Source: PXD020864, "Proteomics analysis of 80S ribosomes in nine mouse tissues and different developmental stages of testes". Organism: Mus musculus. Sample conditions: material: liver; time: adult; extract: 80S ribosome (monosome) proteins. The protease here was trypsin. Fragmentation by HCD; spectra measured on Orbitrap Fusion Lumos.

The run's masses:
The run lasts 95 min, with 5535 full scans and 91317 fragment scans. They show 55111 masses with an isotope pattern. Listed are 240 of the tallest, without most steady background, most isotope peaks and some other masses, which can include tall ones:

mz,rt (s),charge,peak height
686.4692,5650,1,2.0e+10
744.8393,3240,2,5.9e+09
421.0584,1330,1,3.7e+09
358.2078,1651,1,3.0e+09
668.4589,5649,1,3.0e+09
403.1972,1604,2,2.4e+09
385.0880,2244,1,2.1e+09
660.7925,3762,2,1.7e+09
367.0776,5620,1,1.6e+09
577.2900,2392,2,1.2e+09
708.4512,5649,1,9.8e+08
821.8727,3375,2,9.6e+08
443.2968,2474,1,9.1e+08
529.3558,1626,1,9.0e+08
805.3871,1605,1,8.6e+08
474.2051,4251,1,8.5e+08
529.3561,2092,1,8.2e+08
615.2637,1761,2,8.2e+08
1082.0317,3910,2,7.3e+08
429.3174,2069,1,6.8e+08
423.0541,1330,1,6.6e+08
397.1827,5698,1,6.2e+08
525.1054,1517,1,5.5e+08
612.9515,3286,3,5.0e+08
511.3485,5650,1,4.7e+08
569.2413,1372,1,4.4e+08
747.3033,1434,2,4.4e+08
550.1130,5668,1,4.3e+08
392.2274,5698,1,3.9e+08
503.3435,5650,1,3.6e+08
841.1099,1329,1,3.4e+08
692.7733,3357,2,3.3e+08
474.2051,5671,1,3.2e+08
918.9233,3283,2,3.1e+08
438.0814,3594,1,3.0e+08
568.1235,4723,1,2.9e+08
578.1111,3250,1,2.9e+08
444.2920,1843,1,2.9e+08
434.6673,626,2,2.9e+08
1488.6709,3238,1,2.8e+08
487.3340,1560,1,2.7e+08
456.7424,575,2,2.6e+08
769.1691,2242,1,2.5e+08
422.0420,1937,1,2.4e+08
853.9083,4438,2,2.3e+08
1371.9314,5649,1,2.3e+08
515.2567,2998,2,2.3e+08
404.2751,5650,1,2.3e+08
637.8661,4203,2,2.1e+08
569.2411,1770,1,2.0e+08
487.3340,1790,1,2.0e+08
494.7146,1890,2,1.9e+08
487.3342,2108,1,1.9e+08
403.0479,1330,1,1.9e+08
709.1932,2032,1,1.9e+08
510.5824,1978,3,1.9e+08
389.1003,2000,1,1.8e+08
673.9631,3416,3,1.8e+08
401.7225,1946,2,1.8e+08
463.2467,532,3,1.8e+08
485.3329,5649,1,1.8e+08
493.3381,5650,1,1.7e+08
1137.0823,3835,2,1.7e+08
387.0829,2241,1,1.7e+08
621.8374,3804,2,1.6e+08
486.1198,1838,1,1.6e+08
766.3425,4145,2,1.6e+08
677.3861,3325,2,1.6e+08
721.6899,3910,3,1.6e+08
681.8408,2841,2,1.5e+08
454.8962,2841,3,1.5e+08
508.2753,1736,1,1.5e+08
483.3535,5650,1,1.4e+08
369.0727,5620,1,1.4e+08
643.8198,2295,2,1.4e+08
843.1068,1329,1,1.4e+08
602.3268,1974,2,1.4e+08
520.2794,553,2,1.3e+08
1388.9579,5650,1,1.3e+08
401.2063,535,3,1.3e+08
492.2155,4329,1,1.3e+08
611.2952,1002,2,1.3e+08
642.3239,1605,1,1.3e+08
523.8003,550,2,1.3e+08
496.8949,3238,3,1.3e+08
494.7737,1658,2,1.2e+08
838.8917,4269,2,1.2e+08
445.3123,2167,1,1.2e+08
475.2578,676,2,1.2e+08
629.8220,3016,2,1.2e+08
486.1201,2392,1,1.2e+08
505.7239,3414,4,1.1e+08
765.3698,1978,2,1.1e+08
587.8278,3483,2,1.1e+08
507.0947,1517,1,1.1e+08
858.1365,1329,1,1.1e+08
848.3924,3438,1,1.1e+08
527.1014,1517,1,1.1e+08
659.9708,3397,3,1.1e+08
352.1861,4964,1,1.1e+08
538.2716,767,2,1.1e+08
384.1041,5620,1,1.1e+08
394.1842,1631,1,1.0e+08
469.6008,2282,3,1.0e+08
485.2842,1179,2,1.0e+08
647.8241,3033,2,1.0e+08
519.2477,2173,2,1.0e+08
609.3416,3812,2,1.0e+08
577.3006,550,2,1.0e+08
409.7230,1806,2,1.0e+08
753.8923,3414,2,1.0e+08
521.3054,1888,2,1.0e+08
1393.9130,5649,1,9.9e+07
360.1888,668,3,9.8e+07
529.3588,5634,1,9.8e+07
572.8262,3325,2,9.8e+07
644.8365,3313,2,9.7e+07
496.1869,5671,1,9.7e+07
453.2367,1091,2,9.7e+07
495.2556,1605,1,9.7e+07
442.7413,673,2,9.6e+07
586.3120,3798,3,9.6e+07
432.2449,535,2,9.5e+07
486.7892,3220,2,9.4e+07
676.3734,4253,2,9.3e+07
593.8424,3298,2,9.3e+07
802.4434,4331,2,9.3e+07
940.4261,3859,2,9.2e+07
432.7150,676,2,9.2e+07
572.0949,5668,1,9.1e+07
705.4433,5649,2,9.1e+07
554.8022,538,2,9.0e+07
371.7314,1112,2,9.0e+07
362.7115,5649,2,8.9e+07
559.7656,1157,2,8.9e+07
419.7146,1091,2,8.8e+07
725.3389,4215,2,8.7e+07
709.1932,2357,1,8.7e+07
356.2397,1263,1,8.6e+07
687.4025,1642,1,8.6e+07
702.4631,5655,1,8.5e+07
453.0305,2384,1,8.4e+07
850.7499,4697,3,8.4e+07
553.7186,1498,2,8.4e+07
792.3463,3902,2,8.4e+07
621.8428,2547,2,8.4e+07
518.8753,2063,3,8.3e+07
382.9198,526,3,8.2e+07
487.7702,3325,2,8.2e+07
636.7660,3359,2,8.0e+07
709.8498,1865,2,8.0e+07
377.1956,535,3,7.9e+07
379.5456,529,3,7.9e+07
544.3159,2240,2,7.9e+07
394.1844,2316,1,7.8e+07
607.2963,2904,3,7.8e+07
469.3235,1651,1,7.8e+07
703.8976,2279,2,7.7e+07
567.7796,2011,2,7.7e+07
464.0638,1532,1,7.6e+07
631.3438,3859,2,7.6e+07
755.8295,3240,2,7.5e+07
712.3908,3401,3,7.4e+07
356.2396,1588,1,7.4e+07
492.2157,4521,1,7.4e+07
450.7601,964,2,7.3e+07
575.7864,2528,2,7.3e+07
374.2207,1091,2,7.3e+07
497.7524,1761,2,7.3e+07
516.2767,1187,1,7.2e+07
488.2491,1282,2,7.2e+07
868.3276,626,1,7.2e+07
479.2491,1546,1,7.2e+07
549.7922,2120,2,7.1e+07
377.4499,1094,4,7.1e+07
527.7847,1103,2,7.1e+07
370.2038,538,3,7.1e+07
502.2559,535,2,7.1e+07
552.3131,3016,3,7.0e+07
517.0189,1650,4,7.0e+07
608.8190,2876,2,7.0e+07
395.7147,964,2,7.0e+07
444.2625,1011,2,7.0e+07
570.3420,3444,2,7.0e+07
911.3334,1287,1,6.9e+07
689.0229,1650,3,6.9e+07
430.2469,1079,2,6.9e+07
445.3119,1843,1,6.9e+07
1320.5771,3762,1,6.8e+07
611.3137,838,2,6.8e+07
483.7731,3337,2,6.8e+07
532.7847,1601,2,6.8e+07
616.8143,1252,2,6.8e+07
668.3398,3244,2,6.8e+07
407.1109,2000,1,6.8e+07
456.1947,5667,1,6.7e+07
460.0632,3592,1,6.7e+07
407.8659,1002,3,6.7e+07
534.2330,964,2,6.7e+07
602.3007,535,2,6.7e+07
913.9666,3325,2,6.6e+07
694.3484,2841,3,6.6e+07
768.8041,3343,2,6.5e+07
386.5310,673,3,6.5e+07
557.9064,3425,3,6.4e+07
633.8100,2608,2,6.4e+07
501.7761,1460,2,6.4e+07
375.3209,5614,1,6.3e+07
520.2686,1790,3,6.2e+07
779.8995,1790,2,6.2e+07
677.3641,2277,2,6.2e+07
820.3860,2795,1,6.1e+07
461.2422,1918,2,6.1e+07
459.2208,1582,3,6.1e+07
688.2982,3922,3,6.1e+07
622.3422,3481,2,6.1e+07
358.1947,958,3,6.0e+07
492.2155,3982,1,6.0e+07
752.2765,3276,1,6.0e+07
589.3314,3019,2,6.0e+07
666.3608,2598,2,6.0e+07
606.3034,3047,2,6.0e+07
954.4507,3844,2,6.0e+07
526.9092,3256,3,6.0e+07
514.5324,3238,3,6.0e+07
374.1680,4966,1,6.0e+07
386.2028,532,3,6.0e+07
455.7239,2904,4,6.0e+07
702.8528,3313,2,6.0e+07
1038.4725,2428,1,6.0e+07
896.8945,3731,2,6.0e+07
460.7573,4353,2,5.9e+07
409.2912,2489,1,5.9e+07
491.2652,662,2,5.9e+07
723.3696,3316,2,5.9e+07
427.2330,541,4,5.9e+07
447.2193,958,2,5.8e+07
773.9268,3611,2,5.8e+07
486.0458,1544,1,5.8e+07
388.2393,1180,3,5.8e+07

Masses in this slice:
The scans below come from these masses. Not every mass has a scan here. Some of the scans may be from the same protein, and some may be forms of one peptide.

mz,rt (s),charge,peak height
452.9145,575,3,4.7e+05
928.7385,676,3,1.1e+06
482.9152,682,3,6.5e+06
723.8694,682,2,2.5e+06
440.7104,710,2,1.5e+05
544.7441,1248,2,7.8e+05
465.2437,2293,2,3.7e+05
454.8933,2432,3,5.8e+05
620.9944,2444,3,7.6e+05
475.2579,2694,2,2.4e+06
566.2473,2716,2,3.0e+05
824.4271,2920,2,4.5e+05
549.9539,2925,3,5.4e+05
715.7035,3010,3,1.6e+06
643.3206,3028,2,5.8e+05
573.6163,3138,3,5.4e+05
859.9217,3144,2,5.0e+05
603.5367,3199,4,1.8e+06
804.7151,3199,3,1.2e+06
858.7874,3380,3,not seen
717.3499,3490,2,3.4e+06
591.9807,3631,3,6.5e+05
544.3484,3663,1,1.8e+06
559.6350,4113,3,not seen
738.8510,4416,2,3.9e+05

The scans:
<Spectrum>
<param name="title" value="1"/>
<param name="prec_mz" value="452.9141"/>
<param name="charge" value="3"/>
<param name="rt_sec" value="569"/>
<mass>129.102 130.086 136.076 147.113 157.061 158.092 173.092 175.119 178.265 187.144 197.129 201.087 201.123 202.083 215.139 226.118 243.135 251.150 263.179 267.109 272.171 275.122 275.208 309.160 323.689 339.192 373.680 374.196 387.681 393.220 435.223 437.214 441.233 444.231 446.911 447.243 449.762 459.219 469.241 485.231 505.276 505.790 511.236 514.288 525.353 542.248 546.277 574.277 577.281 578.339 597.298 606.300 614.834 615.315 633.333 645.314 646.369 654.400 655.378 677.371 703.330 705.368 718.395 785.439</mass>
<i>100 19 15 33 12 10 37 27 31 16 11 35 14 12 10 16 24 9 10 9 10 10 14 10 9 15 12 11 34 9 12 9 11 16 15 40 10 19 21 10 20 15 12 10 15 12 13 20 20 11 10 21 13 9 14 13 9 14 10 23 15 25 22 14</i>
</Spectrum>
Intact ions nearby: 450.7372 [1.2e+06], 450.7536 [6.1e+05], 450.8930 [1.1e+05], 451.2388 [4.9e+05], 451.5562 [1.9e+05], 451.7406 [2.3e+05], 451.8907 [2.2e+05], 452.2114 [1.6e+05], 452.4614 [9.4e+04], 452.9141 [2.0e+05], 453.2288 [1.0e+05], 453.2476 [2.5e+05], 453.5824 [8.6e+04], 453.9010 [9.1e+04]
Assigned peaks: y1-18 129.10; y1-17 130.09; y1 147.11; b2 202.08; y4(2+) 263.18; y2 275.21; y6(2+) 393.22; p-18(3+) 446.91; p-17(3+) 447.24; y7(2+) 449.76; b4 459.22; b8(2+) 485.23; y8-18(2+) 505.28; internal-IMEH 511.24; y8(2+) 514.29; y4 525.35; y9(2+) 578.34; b10-17(2+) 597.30; y5 654.40; y6 785.44
Ranked matches:
1) SNKEIMEHIKK [99%]
Source protein: Small ribosomal subunit protein mS25 (Mrps25, Q9D125)

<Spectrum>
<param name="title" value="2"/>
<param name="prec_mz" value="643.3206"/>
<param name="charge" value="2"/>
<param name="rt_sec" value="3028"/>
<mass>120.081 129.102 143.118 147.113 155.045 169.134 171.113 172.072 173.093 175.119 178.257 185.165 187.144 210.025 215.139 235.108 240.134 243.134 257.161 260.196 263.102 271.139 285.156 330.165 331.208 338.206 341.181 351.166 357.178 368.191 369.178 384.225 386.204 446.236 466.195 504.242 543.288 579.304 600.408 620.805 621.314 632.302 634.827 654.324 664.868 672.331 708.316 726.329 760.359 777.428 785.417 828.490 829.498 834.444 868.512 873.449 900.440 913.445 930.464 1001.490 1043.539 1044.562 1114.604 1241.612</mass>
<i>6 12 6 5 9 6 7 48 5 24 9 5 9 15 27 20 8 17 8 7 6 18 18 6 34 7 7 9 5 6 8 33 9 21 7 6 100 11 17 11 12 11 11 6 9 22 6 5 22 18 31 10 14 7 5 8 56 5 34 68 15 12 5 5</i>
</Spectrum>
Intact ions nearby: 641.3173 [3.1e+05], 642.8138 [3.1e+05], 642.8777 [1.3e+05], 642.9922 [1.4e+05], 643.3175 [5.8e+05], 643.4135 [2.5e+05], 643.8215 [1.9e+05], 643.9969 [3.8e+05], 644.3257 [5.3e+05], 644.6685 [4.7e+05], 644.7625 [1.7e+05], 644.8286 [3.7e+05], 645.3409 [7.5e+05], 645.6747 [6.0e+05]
Assigned peaks: b2-17 155.05; b2 172.07; y1 175.12; internal-LT-28 187.14; internal-LT 215.14; internal-LE 243.13; a3 257.16; b3 285.16; internal-LTD 330.17; y3 331.21; b4-18 368.19; b4-17 369.18; b4 386.20; y4 446.24; y5 543.29; y6-18 654.32; y6 672.33; b7-17 726.33; y7 785.42; y8 900.44; y9 1001.49
Ranked matches:
1) GNLTDLEPN[Deamidated]GVR [99%]
Source protein: 4-hydroxyphenylpyruvate dioxygenase (Hpd, P49429)

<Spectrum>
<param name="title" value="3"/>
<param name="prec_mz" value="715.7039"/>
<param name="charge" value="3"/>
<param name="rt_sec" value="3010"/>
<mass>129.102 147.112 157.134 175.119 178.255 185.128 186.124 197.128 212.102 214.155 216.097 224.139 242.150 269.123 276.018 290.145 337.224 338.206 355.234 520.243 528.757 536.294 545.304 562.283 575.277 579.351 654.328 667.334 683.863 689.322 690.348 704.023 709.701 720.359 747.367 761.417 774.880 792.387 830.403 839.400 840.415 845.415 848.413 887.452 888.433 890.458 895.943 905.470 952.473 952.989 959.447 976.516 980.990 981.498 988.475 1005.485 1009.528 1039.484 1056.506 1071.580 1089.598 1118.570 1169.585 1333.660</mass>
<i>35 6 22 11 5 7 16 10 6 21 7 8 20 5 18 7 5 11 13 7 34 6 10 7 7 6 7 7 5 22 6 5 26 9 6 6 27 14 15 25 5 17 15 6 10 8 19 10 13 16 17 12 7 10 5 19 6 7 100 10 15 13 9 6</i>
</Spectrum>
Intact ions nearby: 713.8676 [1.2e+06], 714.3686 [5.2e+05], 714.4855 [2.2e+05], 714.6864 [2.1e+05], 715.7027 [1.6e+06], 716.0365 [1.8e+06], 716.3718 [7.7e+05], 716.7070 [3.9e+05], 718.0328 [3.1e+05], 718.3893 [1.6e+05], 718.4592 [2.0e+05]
Assigned peaks: a2 157.13; y1 175.12; b2 185.13; internal-GK 186.12; internal-PN 212.10; a3 214.16; b3-18 224.14; b3 242.15; internal-PNG 269.12; y2 290.15; y10-17(2+) 520.24; y10(2+) 528.76; b10-18(2+) 536.29; b10(2+) 545.30; y5 575.28; y18(3+) 654.33; y6 689.32; p-18(3+) 709.70; b7 747.37; b8-18 830.40; y8 845.42; b8 848.41; y16(2+) 888.43; y17(2+) 952.47; y9 959.45; b9 976.52; y18(2+) 980.99; y18(2+) M+1 981.50; y10-17 1039.48; y10 1056.51; b10-18 1071.58; b10 1089.60; y11 1169.59
Ranked matches:
1) ALGKDDFTKIPNGVNGVEDR [99%]
Source protein: Dihydropyrimidinase (Dpys, Q9EQF5)

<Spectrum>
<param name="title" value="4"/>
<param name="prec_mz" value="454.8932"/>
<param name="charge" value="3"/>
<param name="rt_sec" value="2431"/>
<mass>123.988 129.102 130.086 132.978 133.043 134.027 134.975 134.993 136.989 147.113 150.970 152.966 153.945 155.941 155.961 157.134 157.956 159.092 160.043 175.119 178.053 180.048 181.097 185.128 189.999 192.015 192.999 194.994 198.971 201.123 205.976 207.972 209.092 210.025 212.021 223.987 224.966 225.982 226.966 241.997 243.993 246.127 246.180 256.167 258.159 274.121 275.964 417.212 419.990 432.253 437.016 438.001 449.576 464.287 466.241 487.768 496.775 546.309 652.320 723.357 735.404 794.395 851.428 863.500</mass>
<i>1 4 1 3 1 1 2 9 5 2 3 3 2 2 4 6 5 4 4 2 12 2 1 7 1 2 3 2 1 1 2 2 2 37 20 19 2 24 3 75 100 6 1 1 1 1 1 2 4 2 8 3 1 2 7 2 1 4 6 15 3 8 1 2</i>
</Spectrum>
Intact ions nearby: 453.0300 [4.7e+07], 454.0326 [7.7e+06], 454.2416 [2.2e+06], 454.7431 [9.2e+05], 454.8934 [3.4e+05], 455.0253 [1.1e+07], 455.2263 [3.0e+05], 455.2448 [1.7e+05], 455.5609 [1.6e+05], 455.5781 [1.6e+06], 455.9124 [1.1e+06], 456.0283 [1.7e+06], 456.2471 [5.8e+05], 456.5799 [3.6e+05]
Assigned peaks: y1-18 129.10; y1-17 130.09; y1 147.11; W immonium 159.09; b2-18 209.09; y7-18(2+) 417.21; y7 851.43
Ranked matches:
1) EPWVEQDKFGK [60%]
Source protein: 4-hydroxyphenylpyruvate dioxygenase (Hpd, P49429), if the peptide is right
Likely co-fragmented peptide: LAAWYQR [z=2] - y1 175.12; b2 185.13; b3 256.17; y3 466.24; y4 652.32; y5 723.36; y6 794.40

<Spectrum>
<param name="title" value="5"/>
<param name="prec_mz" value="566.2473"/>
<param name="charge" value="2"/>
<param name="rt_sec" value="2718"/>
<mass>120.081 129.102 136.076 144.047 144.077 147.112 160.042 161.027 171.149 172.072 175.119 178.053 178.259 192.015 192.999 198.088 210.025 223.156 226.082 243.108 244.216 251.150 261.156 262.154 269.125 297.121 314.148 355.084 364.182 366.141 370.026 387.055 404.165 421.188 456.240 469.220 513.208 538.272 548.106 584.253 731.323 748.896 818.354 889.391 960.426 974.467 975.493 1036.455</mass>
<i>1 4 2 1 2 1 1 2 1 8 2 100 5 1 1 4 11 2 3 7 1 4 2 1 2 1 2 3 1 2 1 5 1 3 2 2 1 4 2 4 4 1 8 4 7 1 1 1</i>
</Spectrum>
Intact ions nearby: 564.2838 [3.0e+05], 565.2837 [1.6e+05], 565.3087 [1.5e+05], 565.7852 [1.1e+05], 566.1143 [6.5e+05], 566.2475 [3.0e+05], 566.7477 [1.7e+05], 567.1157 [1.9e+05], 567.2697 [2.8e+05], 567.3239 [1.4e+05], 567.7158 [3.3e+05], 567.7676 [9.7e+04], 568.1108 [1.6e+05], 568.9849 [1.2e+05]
Assigned peaks: F immonium 120.08; y1-18 129.10; Y immonium 136.08; a1 144.08; y1 147.11; b1 172.07; b2-17 226.08; b2 243.11; y2 261.16; b3-17 297.12; b3 314.15; y3-17 404.17; y3 421.19; y4 584.25; y5 731.32; y6 818.35; y7 889.39; y8 960.43
Ranked matches:
1) [Carbamyl]-QAASFYC[Carbamidomethyl]NK [85%]
Source protein: 4-hydroxyphenylpyruvate dioxygenase (Hpd, P49429)

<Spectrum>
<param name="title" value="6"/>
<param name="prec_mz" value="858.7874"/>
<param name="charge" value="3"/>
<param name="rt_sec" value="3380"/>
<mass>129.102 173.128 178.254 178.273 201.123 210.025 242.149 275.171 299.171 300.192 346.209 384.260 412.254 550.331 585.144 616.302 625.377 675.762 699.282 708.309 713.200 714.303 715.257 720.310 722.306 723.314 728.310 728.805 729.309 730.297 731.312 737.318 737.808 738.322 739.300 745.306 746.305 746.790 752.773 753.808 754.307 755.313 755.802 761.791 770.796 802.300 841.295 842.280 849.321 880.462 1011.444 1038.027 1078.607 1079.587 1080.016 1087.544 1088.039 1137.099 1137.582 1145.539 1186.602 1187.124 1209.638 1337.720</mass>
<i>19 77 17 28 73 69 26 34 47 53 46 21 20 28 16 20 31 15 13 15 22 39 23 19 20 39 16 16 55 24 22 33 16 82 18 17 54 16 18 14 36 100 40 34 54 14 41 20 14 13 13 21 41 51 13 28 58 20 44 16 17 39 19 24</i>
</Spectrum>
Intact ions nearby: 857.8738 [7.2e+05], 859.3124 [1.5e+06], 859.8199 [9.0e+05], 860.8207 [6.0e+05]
Assigned peaks: y1-18 129.10; a2 173.13; b2 201.12; b3 300.19; y6 625.38; y10 1078.61; y19(2+) 1087.54; y19(2+) M+1 1088.04; y20(2+) 1137.10; y21(2+) 1186.60; y11 1209.64; y12 1337.72
Ranked matches:
1) SIVVTNYEESIKMPINEPAPGRK via the M+2 peak [80%]
2) SIVVTN[Deamidated]YEESIKMPINEPAPGRK via the M+1 peak [5%]
Source protein: 4-hydroxyphenylpyruvate dioxygenase (Hpd, P49429)

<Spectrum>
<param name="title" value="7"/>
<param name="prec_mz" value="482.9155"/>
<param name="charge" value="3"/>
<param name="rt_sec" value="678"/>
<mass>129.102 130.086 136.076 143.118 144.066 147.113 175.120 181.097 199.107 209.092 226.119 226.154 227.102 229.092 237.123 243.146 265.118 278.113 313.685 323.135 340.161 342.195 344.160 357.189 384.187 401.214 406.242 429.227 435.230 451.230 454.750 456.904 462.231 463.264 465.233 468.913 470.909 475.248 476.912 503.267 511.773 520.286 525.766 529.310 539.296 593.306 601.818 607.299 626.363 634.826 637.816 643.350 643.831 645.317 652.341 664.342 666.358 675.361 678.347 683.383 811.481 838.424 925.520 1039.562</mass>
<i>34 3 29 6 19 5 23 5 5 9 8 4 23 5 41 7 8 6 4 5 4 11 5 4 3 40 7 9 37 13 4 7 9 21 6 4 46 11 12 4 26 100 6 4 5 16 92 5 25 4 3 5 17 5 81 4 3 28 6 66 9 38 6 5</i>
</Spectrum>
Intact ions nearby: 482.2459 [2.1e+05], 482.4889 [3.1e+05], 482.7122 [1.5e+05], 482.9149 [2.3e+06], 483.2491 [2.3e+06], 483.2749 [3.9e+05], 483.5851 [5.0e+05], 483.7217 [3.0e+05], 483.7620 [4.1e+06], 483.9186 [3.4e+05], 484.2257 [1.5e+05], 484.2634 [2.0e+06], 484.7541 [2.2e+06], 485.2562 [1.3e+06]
Assigned peaks: Y immonium 136.08; b1 144.07; y1 175.12; internal-PK 226.15; b2-18 227.10; internal-NN 229.09; internal-TY-28 237.12; internal-NK 243.15; internal-TY 265.12; internal-YN 278.11; y5(2+) 313.69; y6(2+) 342.20; internal-NNK 357.19; y3-17 384.19; y3 401.21; y7(2+) 406.24; y11(3+) 435.23; y8-17(2+) 454.75; y8(2+) 463.26; p-18(3+) 476.91; y9-17(2+) 511.77; y9(2+) 520.29; y4 529.31; y10-17(2+) 593.31; y10(2+) 601.82; y5 626.36; y11-17(2+) 643.83; y11(2+) 652.34; y6-17 666.36; y6 683.38; y7 811.48; y8 925.52; y9 1039.56
Ranked matches:
1) [Acetyl]-TTYNNKGPKPER [99%]
Source protein: 4-hydroxyphenylpyruvate dioxygenase (Hpd, P49429)

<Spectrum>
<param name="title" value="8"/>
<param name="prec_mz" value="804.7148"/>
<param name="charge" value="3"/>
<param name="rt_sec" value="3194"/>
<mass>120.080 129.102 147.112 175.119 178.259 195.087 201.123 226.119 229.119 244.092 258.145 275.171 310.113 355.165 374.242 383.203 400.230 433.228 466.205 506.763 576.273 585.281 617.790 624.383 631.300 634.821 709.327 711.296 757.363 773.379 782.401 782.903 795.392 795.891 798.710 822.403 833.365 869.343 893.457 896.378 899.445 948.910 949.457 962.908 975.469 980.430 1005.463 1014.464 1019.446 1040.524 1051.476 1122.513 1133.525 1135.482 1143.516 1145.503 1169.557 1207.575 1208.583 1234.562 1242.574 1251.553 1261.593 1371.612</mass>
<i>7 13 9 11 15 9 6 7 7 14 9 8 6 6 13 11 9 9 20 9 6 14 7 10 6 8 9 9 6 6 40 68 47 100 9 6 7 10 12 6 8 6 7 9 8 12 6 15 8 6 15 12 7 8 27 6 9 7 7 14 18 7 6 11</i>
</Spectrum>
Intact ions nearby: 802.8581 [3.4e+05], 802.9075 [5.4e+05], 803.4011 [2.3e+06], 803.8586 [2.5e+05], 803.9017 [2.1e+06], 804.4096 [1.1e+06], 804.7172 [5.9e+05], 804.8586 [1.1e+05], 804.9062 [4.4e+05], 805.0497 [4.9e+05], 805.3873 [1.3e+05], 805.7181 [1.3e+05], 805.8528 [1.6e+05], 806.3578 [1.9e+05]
Assigned peaks: F immonium 120.08; y1-18 129.10; y1 147.11; b2 195.09; y2-17 258.15; y2 275.17; b3 310.11; b7(2+) 355.17; y3 374.24; b5 466.21; b11-18(2+) 576.27; b11(2+) 585.28; y5 624.38; b12(2+) 634.82; b7 709.33; p-17(3+) 798.71; b8 822.40; b9 893.46; y7 899.45; b17(2+) 962.91; y8 1014.46; b18(2+) 1019.45; b10 1040.52; y9 1143.52; b11 1169.56; y10 1242.57; y11 1371.61
Ranked matches:
1) HGDGVKDIAFEVEDC[Carbamidomethyl]DHIVQK via the M+1 peak [99%]
Source protein: 4-hydroxyphenylpyruvate dioxygenase (Hpd, P49429)

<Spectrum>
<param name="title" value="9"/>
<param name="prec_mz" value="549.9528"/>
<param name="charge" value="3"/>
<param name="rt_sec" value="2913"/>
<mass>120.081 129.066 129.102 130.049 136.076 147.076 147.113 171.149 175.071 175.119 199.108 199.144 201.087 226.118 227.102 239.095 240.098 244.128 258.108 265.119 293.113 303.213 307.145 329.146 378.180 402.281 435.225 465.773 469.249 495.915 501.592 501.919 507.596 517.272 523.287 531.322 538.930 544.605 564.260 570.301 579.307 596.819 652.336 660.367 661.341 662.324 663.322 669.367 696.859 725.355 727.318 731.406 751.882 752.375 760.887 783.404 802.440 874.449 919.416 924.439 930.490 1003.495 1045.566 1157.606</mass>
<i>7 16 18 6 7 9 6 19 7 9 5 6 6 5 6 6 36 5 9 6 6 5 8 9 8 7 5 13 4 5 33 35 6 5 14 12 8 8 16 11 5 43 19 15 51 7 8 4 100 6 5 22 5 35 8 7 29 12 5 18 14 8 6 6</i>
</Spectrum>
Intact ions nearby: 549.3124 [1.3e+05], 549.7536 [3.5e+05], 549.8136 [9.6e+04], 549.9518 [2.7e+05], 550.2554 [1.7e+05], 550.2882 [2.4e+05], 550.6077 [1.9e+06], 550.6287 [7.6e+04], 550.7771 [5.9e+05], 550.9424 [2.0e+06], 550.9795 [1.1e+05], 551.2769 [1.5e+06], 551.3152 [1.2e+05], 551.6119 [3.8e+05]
Assigned peaks: F immonium 120.08; y1-18 129.10; Y immonium 136.08; y1 147.11; a2 171.15; b2 199.14; y5 469.25; y6 570.30; y12(2+) 579.31; y7-17 652.34; y7 669.37; y14(2+) 725.36; y8 783.40; y9 930.49; y12 1157.61
Ranked matches:
1) VVYEAGVFNVTAGHGK [90%]
Source protein: Dihydropyrimidinase (Dpys, Q9EQF5)

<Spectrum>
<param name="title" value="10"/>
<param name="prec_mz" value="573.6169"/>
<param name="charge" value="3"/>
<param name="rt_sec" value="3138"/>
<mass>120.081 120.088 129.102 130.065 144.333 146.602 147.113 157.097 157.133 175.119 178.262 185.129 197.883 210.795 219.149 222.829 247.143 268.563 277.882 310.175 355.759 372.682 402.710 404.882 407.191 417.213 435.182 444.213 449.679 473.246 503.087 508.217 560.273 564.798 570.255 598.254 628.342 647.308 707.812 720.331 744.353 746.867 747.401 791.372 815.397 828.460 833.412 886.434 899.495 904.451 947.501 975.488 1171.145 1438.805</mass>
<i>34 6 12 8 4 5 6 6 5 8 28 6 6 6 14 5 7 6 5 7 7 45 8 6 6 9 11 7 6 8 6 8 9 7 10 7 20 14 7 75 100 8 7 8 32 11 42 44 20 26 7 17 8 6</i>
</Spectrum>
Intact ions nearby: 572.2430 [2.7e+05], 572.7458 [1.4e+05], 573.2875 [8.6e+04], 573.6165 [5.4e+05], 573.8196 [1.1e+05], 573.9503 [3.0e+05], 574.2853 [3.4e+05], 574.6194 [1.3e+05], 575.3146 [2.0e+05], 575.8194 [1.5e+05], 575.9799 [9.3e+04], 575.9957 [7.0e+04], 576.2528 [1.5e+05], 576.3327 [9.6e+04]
Assigned peaks: F immonium 120.08; y1-18 129.10; y1 147.11; internal-LA-28 157.13; internal-LA 185.13; y2 310.18; y6(2+) 372.68; b7(2+) 417.21; b4 444.21; y3 473.25; y4 560.27; y10-18(2+) 564.80; internal-PSSYY 598.25; y5 647.31; b6 720.33; y6 744.35; y7 815.40; b7 833.41; y8 886.43; b8 904.45; b9 975.49
Ranked matches:
1) ERGTEFLAAPSSYYK [99%]
Source protein: 4-hydroxyphenylpyruvate dioxygenase (Hpd, P49429)

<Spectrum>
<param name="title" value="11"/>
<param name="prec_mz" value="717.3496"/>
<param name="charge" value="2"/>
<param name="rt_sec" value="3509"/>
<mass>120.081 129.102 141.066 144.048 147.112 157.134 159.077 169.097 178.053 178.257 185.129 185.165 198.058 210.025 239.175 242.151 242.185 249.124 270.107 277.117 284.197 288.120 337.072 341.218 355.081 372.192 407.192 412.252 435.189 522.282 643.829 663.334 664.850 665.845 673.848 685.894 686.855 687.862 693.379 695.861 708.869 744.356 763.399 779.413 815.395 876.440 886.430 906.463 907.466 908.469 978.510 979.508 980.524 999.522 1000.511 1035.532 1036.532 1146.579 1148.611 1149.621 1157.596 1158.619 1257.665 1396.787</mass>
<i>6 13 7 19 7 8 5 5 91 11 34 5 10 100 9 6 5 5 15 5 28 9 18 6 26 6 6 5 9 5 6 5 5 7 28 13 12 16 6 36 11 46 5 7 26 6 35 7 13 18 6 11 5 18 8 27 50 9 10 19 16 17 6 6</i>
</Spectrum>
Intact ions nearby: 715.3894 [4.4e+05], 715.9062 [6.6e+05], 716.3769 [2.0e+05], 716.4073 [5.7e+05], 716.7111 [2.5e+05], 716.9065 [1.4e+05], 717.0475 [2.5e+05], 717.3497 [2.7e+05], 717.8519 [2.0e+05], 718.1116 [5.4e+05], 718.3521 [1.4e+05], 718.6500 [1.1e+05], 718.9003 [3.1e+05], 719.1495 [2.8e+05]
Compared with scan 10, the neutral mass is about 285.14 Da lighter. Shared peaks include that scan's y1, y6, y7 and y8. Moved by the same mass: that scan's b6 to 435.19 (b4 here).
Assigned peaks: F immonium 120.08; y1-18 129.10; b2-18 141.07; y1 147.11; b2 159.08; b3-18 270.11; b3 288.12; a4 407.19; b4 435.19; y6 744.36; y7 815.40; y8 886.43; y9 999.52; y10 1146.58
Ranked matches:
1) GTEFLAAPSSYYK [99%]
Source protein: 4-hydroxyphenylpyruvate dioxygenase (Hpd, P49429)

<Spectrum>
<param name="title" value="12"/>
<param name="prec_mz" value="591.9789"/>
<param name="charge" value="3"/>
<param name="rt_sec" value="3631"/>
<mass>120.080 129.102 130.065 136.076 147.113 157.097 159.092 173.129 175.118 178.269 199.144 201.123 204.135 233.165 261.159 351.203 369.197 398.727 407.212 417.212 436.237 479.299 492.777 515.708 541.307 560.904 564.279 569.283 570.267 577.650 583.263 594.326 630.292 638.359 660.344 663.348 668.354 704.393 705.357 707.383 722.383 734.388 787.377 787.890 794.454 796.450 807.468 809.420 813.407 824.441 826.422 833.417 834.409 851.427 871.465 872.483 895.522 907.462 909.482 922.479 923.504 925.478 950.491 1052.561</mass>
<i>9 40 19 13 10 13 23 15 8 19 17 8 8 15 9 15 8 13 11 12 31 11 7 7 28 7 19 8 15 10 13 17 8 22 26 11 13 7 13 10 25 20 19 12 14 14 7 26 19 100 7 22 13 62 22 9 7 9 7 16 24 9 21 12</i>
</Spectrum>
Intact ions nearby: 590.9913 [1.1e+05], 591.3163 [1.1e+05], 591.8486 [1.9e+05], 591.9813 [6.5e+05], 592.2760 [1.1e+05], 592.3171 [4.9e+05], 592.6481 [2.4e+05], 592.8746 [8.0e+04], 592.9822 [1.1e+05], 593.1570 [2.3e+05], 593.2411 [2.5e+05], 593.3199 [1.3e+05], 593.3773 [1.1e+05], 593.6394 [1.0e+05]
Assigned peaks: F immonium 120.08; a1 129.10; y1 147.11; b1 157.10; W immonium 159.09; y2 204.14; y3 351.20; y7-18(2+) 417.21; y4 479.30; b4 541.31; internal-REPW 569.28; y5 594.33; b5 638.36; y6-17 705.36; y6 722.38; a6 796.45; y13(2+) 809.42; b6 824.44; y7-18 833.42; y7-17 834.41; y7 851.43; b7 923.50; y8 950.49; b8 1052.56
Ranked matches:
1) [Carbamyl]-IVREPWVEQDKFGK [85%]
Source protein: 4-hydroxyphenylpyruvate dioxygenase (Hpd, P49429)

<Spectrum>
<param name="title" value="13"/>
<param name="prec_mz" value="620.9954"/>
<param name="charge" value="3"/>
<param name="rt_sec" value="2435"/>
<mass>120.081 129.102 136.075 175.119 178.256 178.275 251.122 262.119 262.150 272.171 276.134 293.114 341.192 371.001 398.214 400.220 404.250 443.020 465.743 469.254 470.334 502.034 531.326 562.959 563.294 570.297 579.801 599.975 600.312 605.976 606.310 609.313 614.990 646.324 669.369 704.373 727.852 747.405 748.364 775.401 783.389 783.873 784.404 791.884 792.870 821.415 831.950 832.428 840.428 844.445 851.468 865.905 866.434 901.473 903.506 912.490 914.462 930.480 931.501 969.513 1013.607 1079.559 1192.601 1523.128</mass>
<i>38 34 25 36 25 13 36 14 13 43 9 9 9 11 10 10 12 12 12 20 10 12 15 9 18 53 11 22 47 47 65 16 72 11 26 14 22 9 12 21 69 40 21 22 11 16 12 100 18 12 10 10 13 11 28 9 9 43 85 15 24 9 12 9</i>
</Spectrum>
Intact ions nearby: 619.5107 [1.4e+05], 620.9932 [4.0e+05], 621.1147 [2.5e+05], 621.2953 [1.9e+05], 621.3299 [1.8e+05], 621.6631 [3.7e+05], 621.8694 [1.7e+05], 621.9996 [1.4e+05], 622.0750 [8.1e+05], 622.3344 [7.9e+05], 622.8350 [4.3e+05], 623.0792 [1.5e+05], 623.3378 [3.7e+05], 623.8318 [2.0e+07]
Relative to scan 9, the neutral mass is about 213.13 Da heavier. The peaks in common include that scan's y5, y6, y7 and y9.
Assigned peaks: F immonium 120.08; y1-18 129.10; Y immonium 136.08; y3 341.19; y4 398.21; y9(2+) 465.74; y5 469.25; y6 570.30; p-18(3+) 614.99; y7 669.37; b6 704.37; b7 775.40; b8 832.43; a9 903.51; b9-17 914.46; y9 930.48; b9 931.50; b11 1192.60
Ranked matches:
1) GRVVYEAGVFNVTAGHGK [99%]
Source protein: Dihydropyrimidinase (Dpys, Q9EQF5)

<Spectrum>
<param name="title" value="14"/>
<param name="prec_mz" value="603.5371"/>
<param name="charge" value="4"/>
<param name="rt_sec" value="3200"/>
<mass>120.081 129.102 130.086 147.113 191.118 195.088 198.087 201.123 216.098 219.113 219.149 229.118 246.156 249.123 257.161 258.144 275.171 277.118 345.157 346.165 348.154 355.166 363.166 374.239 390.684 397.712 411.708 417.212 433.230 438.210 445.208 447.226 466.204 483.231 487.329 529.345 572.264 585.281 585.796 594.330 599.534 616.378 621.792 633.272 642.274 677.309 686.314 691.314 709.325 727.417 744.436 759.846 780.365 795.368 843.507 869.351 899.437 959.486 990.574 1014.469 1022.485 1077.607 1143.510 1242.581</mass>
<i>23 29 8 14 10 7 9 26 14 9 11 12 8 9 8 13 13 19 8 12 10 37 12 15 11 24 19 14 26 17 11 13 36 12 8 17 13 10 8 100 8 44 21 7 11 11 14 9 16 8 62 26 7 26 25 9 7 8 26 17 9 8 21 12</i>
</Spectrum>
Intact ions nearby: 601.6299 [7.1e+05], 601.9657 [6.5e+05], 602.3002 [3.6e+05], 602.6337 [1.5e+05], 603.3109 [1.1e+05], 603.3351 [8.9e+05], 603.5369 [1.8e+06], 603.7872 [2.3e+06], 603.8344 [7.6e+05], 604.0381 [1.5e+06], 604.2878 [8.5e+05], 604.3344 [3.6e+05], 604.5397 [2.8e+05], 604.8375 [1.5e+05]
Assigned peaks: F immonium 120.08; y1-18 129.10; y1-17 130.09; y1 147.11; internal-AF-28 191.12; b2 195.09; internal-DI-28 201.12; internal-AF 219.11; internal-DI 229.12; internal-FE-28 249.12; y2-18 257.16; y2-17 258.14; y2 275.17; internal-FE 277.12; b7-18(2+) 346.17; internal-AFE 348.15; b7(2+) 355.17; y3 374.24; b8(2+) 411.71; a5 438.21; b9(2+) 447.23; b5 466.20; y4 487.33; y9(2+) 572.26; b11(2+) 585.28; y10(2+) 621.79; b17(3+) 642.27; y11-18(2+) 677.31; y11(2+) 686.31; b7-18 691.31; b7 709.33; y12(2+) 759.85; y13(2+) 795.37; y7 899.44; y8 1014.47; y9 1143.51; y10 1242.58
Ranked matches:
1) HGDGVKDIAFEVEDC[Carbamidomethyl]DHIVQK [99%]
Source protein: 4-hydroxyphenylpyruvate dioxygenase (Hpd, P49429)
Likely co-fragmented peptide: QSFVQSGLLAR [z=2] - b2 216.10; y2 246.16; b3 363.17; y5 529.35; y6 616.38; y7 744.44; y8 843.51; y9 990.57; y10 1077.61

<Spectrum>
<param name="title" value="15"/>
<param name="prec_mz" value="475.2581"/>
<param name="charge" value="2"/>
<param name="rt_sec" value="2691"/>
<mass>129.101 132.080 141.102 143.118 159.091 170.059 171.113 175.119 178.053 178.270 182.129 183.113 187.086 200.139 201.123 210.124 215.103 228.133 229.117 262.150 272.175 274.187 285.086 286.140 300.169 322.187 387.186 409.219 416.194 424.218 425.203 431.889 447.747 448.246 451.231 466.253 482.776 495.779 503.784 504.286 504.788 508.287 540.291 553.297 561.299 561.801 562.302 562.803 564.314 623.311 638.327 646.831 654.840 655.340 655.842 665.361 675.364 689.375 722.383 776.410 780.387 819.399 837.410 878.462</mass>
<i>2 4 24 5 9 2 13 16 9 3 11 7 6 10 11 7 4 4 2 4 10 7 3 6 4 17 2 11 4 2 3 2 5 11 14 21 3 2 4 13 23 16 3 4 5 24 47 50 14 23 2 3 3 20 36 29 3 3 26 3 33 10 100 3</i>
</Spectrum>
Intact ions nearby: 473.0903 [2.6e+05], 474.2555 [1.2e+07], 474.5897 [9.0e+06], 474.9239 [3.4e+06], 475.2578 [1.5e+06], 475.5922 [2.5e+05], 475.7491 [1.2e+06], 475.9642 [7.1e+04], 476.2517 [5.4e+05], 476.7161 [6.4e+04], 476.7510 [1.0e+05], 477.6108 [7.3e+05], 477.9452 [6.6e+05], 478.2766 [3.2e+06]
Assigned peaks: y1 175.12; a2 200.14; b2-18 210.12; b2 228.13; y2 262.15; y3 409.22; b4-18 424.22; b4-17 425.20; p-18(2+) 466.25; y4 508.29; y5 623.31; y6 722.38
Ranked matches:
1) QVVDVFSR [99%]
Source protein: N-acetyltransferase 8 (Nat8, Q9JIY7)
Likely co-fragmented peptide: IGDTIEFR [z=2] - b2 171.11; b3 286.14; y2 322.19; b4 387.19; y3 451.23; y4 564.31; y5 665.36; y6 780.39; y7 837.41

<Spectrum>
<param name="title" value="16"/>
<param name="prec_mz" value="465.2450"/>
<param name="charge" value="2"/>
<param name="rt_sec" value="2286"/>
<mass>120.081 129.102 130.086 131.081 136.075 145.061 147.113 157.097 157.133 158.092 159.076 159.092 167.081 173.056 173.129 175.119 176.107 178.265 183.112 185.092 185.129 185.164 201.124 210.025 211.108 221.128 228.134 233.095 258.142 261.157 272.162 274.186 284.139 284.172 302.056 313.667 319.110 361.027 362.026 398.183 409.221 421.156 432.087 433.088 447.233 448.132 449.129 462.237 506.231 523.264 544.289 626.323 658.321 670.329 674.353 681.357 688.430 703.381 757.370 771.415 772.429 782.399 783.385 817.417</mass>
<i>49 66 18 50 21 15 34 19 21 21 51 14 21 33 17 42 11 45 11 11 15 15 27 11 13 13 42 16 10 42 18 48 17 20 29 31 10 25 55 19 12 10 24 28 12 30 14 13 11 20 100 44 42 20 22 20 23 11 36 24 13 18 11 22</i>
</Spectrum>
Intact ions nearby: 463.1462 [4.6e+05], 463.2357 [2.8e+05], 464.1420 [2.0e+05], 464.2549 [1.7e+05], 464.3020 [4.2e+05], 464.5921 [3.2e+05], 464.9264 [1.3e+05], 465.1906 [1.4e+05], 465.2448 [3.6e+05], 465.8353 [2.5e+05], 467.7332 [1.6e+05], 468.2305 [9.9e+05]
Assigned peaks: y1-18 129.10; y1-17 130.09; a2 131.08; y1 147.11; b2 159.08; W immonium 159.09; y2 261.16; b3 272.16; internal-NPW 398.18; y3 447.23; y4 544.29; y5 658.32; y6 771.42; b7 783.39
Ranked matches:
1) SALNPWNK [99%]
Source protein: 4-hydroxyphenylpyruvate dioxygenase (Hpd, P49429)

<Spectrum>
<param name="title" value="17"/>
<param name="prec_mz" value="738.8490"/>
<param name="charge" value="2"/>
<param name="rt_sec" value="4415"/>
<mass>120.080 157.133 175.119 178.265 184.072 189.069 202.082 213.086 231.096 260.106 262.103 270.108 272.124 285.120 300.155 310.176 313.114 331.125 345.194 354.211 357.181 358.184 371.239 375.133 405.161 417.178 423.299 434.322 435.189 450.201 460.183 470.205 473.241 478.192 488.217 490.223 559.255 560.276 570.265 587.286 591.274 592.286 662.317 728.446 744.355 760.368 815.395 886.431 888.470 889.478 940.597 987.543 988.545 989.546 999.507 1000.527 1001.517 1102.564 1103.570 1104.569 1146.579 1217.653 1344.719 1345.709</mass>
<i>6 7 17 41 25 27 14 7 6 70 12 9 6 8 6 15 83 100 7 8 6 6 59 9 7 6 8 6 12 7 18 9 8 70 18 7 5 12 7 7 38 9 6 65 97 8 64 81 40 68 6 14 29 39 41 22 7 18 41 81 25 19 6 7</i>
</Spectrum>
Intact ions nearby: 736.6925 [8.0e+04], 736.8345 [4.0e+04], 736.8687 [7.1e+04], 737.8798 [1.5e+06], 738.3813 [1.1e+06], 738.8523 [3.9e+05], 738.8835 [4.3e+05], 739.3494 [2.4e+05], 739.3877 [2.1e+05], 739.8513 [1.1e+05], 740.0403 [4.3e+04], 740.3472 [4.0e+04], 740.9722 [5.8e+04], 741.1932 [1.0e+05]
Against scan 11, this peptide measures about 43.00 Da heavier. The peaks in common include that scan's y6, y7, y8, y9 and y10. Shifted by that mass: that scan's b2 to 202.08, b3 to 331.13, b4 to 478.19.
Assigned peaks: F immonium 120.08; b2-18 184.07; b2 202.08; internal-TE-18 213.09; internal-TE 231.10; internal-PSS 272.12; y2 310.18; b3-18 313.11; b3 331.13; internal-PSSY 435.19; a4 450.20; b4-18 460.18; y3 473.24; b4 478.19; y4 560.28; b5 591.27; b6 662.32; y6 744.36; y7 815.40; y8 886.43; y9 999.51; y10 1146.58
Ranked matches:
1) [Carbamyl]-GTEFLAAPSSYYK [85%]
Source protein: 4-hydroxyphenylpyruvate dioxygenase (Hpd, P49429)

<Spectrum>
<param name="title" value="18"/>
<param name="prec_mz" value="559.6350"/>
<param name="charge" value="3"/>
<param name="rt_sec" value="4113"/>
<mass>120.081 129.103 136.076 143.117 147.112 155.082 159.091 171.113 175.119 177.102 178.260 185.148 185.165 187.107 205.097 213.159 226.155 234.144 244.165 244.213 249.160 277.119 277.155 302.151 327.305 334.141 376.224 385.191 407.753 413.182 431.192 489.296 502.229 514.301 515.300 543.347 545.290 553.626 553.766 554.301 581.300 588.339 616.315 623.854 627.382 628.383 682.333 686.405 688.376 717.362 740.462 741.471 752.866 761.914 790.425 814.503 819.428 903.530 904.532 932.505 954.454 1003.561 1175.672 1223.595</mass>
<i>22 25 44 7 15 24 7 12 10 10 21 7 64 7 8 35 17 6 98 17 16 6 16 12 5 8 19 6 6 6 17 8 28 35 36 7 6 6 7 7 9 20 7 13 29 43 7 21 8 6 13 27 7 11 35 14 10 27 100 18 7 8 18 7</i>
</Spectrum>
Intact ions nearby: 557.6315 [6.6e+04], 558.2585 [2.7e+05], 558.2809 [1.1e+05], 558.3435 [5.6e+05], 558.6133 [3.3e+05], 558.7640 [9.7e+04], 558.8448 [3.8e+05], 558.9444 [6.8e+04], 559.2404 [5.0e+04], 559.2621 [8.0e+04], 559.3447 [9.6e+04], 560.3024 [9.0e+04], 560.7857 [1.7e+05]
Assigned peaks: F immonium 120.08; y1-18 129.10; Y immonium 136.08; y1 147.11; b2 155.08; y2-18 226.16; y2 244.17; b3 302.15; internal-GFE 334.14; y7(2+) 407.75; b4-18 413.18; b4 431.19; y8(2+) 489.30; b5 502.23; p-18(3+) 553.63; b10(2+) 553.77; y10(2+) 588.34; y11(2+) 623.85; b7-18 682.33; y6 686.41; y12(2+) 688.38; b13(2+) 717.36; y13(2+) 761.91; y14(2+) 790.43; y7 814.50; y10 1175.67
Ranked matches:
1) PGFEAPTYKDTLLPK [99%]
Source protein: 4-hydroxyphenylpyruvate dioxygenase (Hpd, P49429)

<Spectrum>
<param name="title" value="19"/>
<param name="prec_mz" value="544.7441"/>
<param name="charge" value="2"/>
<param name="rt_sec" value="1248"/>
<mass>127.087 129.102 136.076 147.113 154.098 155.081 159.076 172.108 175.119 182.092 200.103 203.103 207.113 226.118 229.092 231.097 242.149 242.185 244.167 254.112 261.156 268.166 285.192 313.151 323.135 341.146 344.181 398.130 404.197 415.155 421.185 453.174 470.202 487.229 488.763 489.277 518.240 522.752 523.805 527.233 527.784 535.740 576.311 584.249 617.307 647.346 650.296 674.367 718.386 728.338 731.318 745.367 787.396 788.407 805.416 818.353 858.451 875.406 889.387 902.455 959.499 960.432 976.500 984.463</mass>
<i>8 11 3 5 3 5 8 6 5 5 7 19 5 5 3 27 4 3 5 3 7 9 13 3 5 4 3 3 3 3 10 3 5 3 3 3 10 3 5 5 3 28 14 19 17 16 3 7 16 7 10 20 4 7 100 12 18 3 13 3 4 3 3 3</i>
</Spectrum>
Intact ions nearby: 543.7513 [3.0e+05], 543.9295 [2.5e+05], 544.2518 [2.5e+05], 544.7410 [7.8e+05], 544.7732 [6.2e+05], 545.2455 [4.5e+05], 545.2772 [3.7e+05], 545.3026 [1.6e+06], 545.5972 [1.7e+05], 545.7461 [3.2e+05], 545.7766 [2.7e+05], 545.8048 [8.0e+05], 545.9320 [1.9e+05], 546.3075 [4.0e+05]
Compared with scan 5, this peptide measures about 43.01 Da lighter. Shared peaks include that scan's y1, y2, y3, y4, y5, y6, y7 and y8. Moved by the same mass: scan 5's b2 to 200.10.
Assigned peaks: y1-18 129.10; Y immonium 136.08; y1 147.11; a2 172.11; b2-18 182.09; b2 200.10; b3-17 254.11; y2 261.16; b4-17 341.15; y3 421.19; b5-18 487.23; p-18(2+) 535.74; y4 584.25; b6-18 650.30; y5 731.32; y6 818.35; y7 889.39; y8 960.43
Ranked matches:
1) QAASFYC[Carbamidomethyl]NK [99%]
Source protein: 4-hydroxyphenylpyruvate dioxygenase (Hpd, P49429)
Likely co-fragmented peptide: TEIQVNC[Carbamidomethyl]PK [z=2] - b2 231.10; y2 244.17; b3 344.18; y3 404.20; y4 518.24; y5 617.31; y6 745.37; y7 858.45

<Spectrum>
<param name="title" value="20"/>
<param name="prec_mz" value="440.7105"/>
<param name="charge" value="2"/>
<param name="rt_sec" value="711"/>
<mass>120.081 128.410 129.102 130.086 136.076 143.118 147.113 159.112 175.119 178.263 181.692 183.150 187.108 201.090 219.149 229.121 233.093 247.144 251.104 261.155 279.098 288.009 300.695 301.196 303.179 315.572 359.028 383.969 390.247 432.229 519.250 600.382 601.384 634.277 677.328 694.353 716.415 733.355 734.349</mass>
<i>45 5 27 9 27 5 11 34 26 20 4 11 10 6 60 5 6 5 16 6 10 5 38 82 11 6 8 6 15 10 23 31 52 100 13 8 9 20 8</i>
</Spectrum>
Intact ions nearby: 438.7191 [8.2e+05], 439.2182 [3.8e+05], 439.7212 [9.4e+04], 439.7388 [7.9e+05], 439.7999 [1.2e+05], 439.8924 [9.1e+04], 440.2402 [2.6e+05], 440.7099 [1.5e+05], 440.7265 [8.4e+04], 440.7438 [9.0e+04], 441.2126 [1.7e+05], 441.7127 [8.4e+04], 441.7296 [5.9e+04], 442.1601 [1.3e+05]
Assigned peaks: F immonium 120.08; y1 175.12; a2 219.15; b2 247.14; y2 303.18; y4 519.25; y5 634.28; y6 733.36
Ranked matches:
1) FVDSEQR [98%]
Source protein: Epithelial splicing regulatory protein 2 (Esrp2, Q8K0G8)

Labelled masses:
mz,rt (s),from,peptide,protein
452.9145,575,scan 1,SNKEIMEHIKK,Mrps25
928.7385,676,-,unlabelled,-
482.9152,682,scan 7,[Acetyl]-TTYNNKGPKPER,Hpd
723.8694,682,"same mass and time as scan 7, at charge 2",[Acetyl]-TTYNNKGPKPER,Hpd
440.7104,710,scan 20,FVDSEQR,Esrp2
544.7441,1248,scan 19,QAASFYC[Carbamidomethyl]NK,Hpd
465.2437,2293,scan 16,SALNPWNK,Hpd
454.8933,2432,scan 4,EPWVEQDKFGK (uncertain),"Hpd, if the peptide is right"
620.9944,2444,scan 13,GRVVYEAGVFNVTAGHGK,Dpys
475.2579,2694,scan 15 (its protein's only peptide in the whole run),QVVDVFSR,Nat8 (rests on one peptide)
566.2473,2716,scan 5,[Carbamyl]-QAASFYC[Carbamidomethyl]NK,Hpd
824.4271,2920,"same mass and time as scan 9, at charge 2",VVYEAGVFNVTAGHGK,Dpys
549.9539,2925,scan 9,VVYEAGVFNVTAGHGK,Dpys
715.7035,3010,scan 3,ALGKDDFTKIPNGVNGVEDR,Dpys
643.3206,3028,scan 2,GNLTDLEPN[Deamidated]GVR,Hpd
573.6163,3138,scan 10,ERGTEFLAAPSSYYK,Hpd
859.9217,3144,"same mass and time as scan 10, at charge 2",ERGTEFLAAPSSYYK,Hpd
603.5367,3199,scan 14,HGDGVKDIAFEVEDC[Carbamidomethyl]DHIVQK,Hpd
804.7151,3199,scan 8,HGDGVKDIAFEVEDC[Carbamidomethyl]DHIVQK via the M+1 peak,Hpd
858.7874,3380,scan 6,SIVVTNYEESIKMPINEPAPGRK via the M+2 peak (uncertain),Hpd
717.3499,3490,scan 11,GTEFLAAPSSYYK,Hpd
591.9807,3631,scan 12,[Carbamyl]-IVREPWVEQDKFGK,Hpd
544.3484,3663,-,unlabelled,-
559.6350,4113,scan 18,PGFEAPTYKDTLLPK,Hpd
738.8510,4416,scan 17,[Carbamyl]-GTEFLAAPSSYYK,Hpd

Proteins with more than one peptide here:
- Scans 2, 5, 6, 7, 8, 10, 11, 12, 14, 16, 17, 18 and 19: 10 peptides of 4-hydroxyphenylpyruvate dioxygenase (Hpd, P49429). These scans cover residues 2-13, 31-39, 73-80, 89-109, 117-130, 158-172, 226-248, 283-297 and 379-390 of its 393 residues. Scan 4 may belong here too.
- Scans 3, 9 and 13: 3 peptides of Dihydropyrimidinase (Dpys, Q9EQF5). These scans cover residues 336-355 and 444-461 of its 519 residues.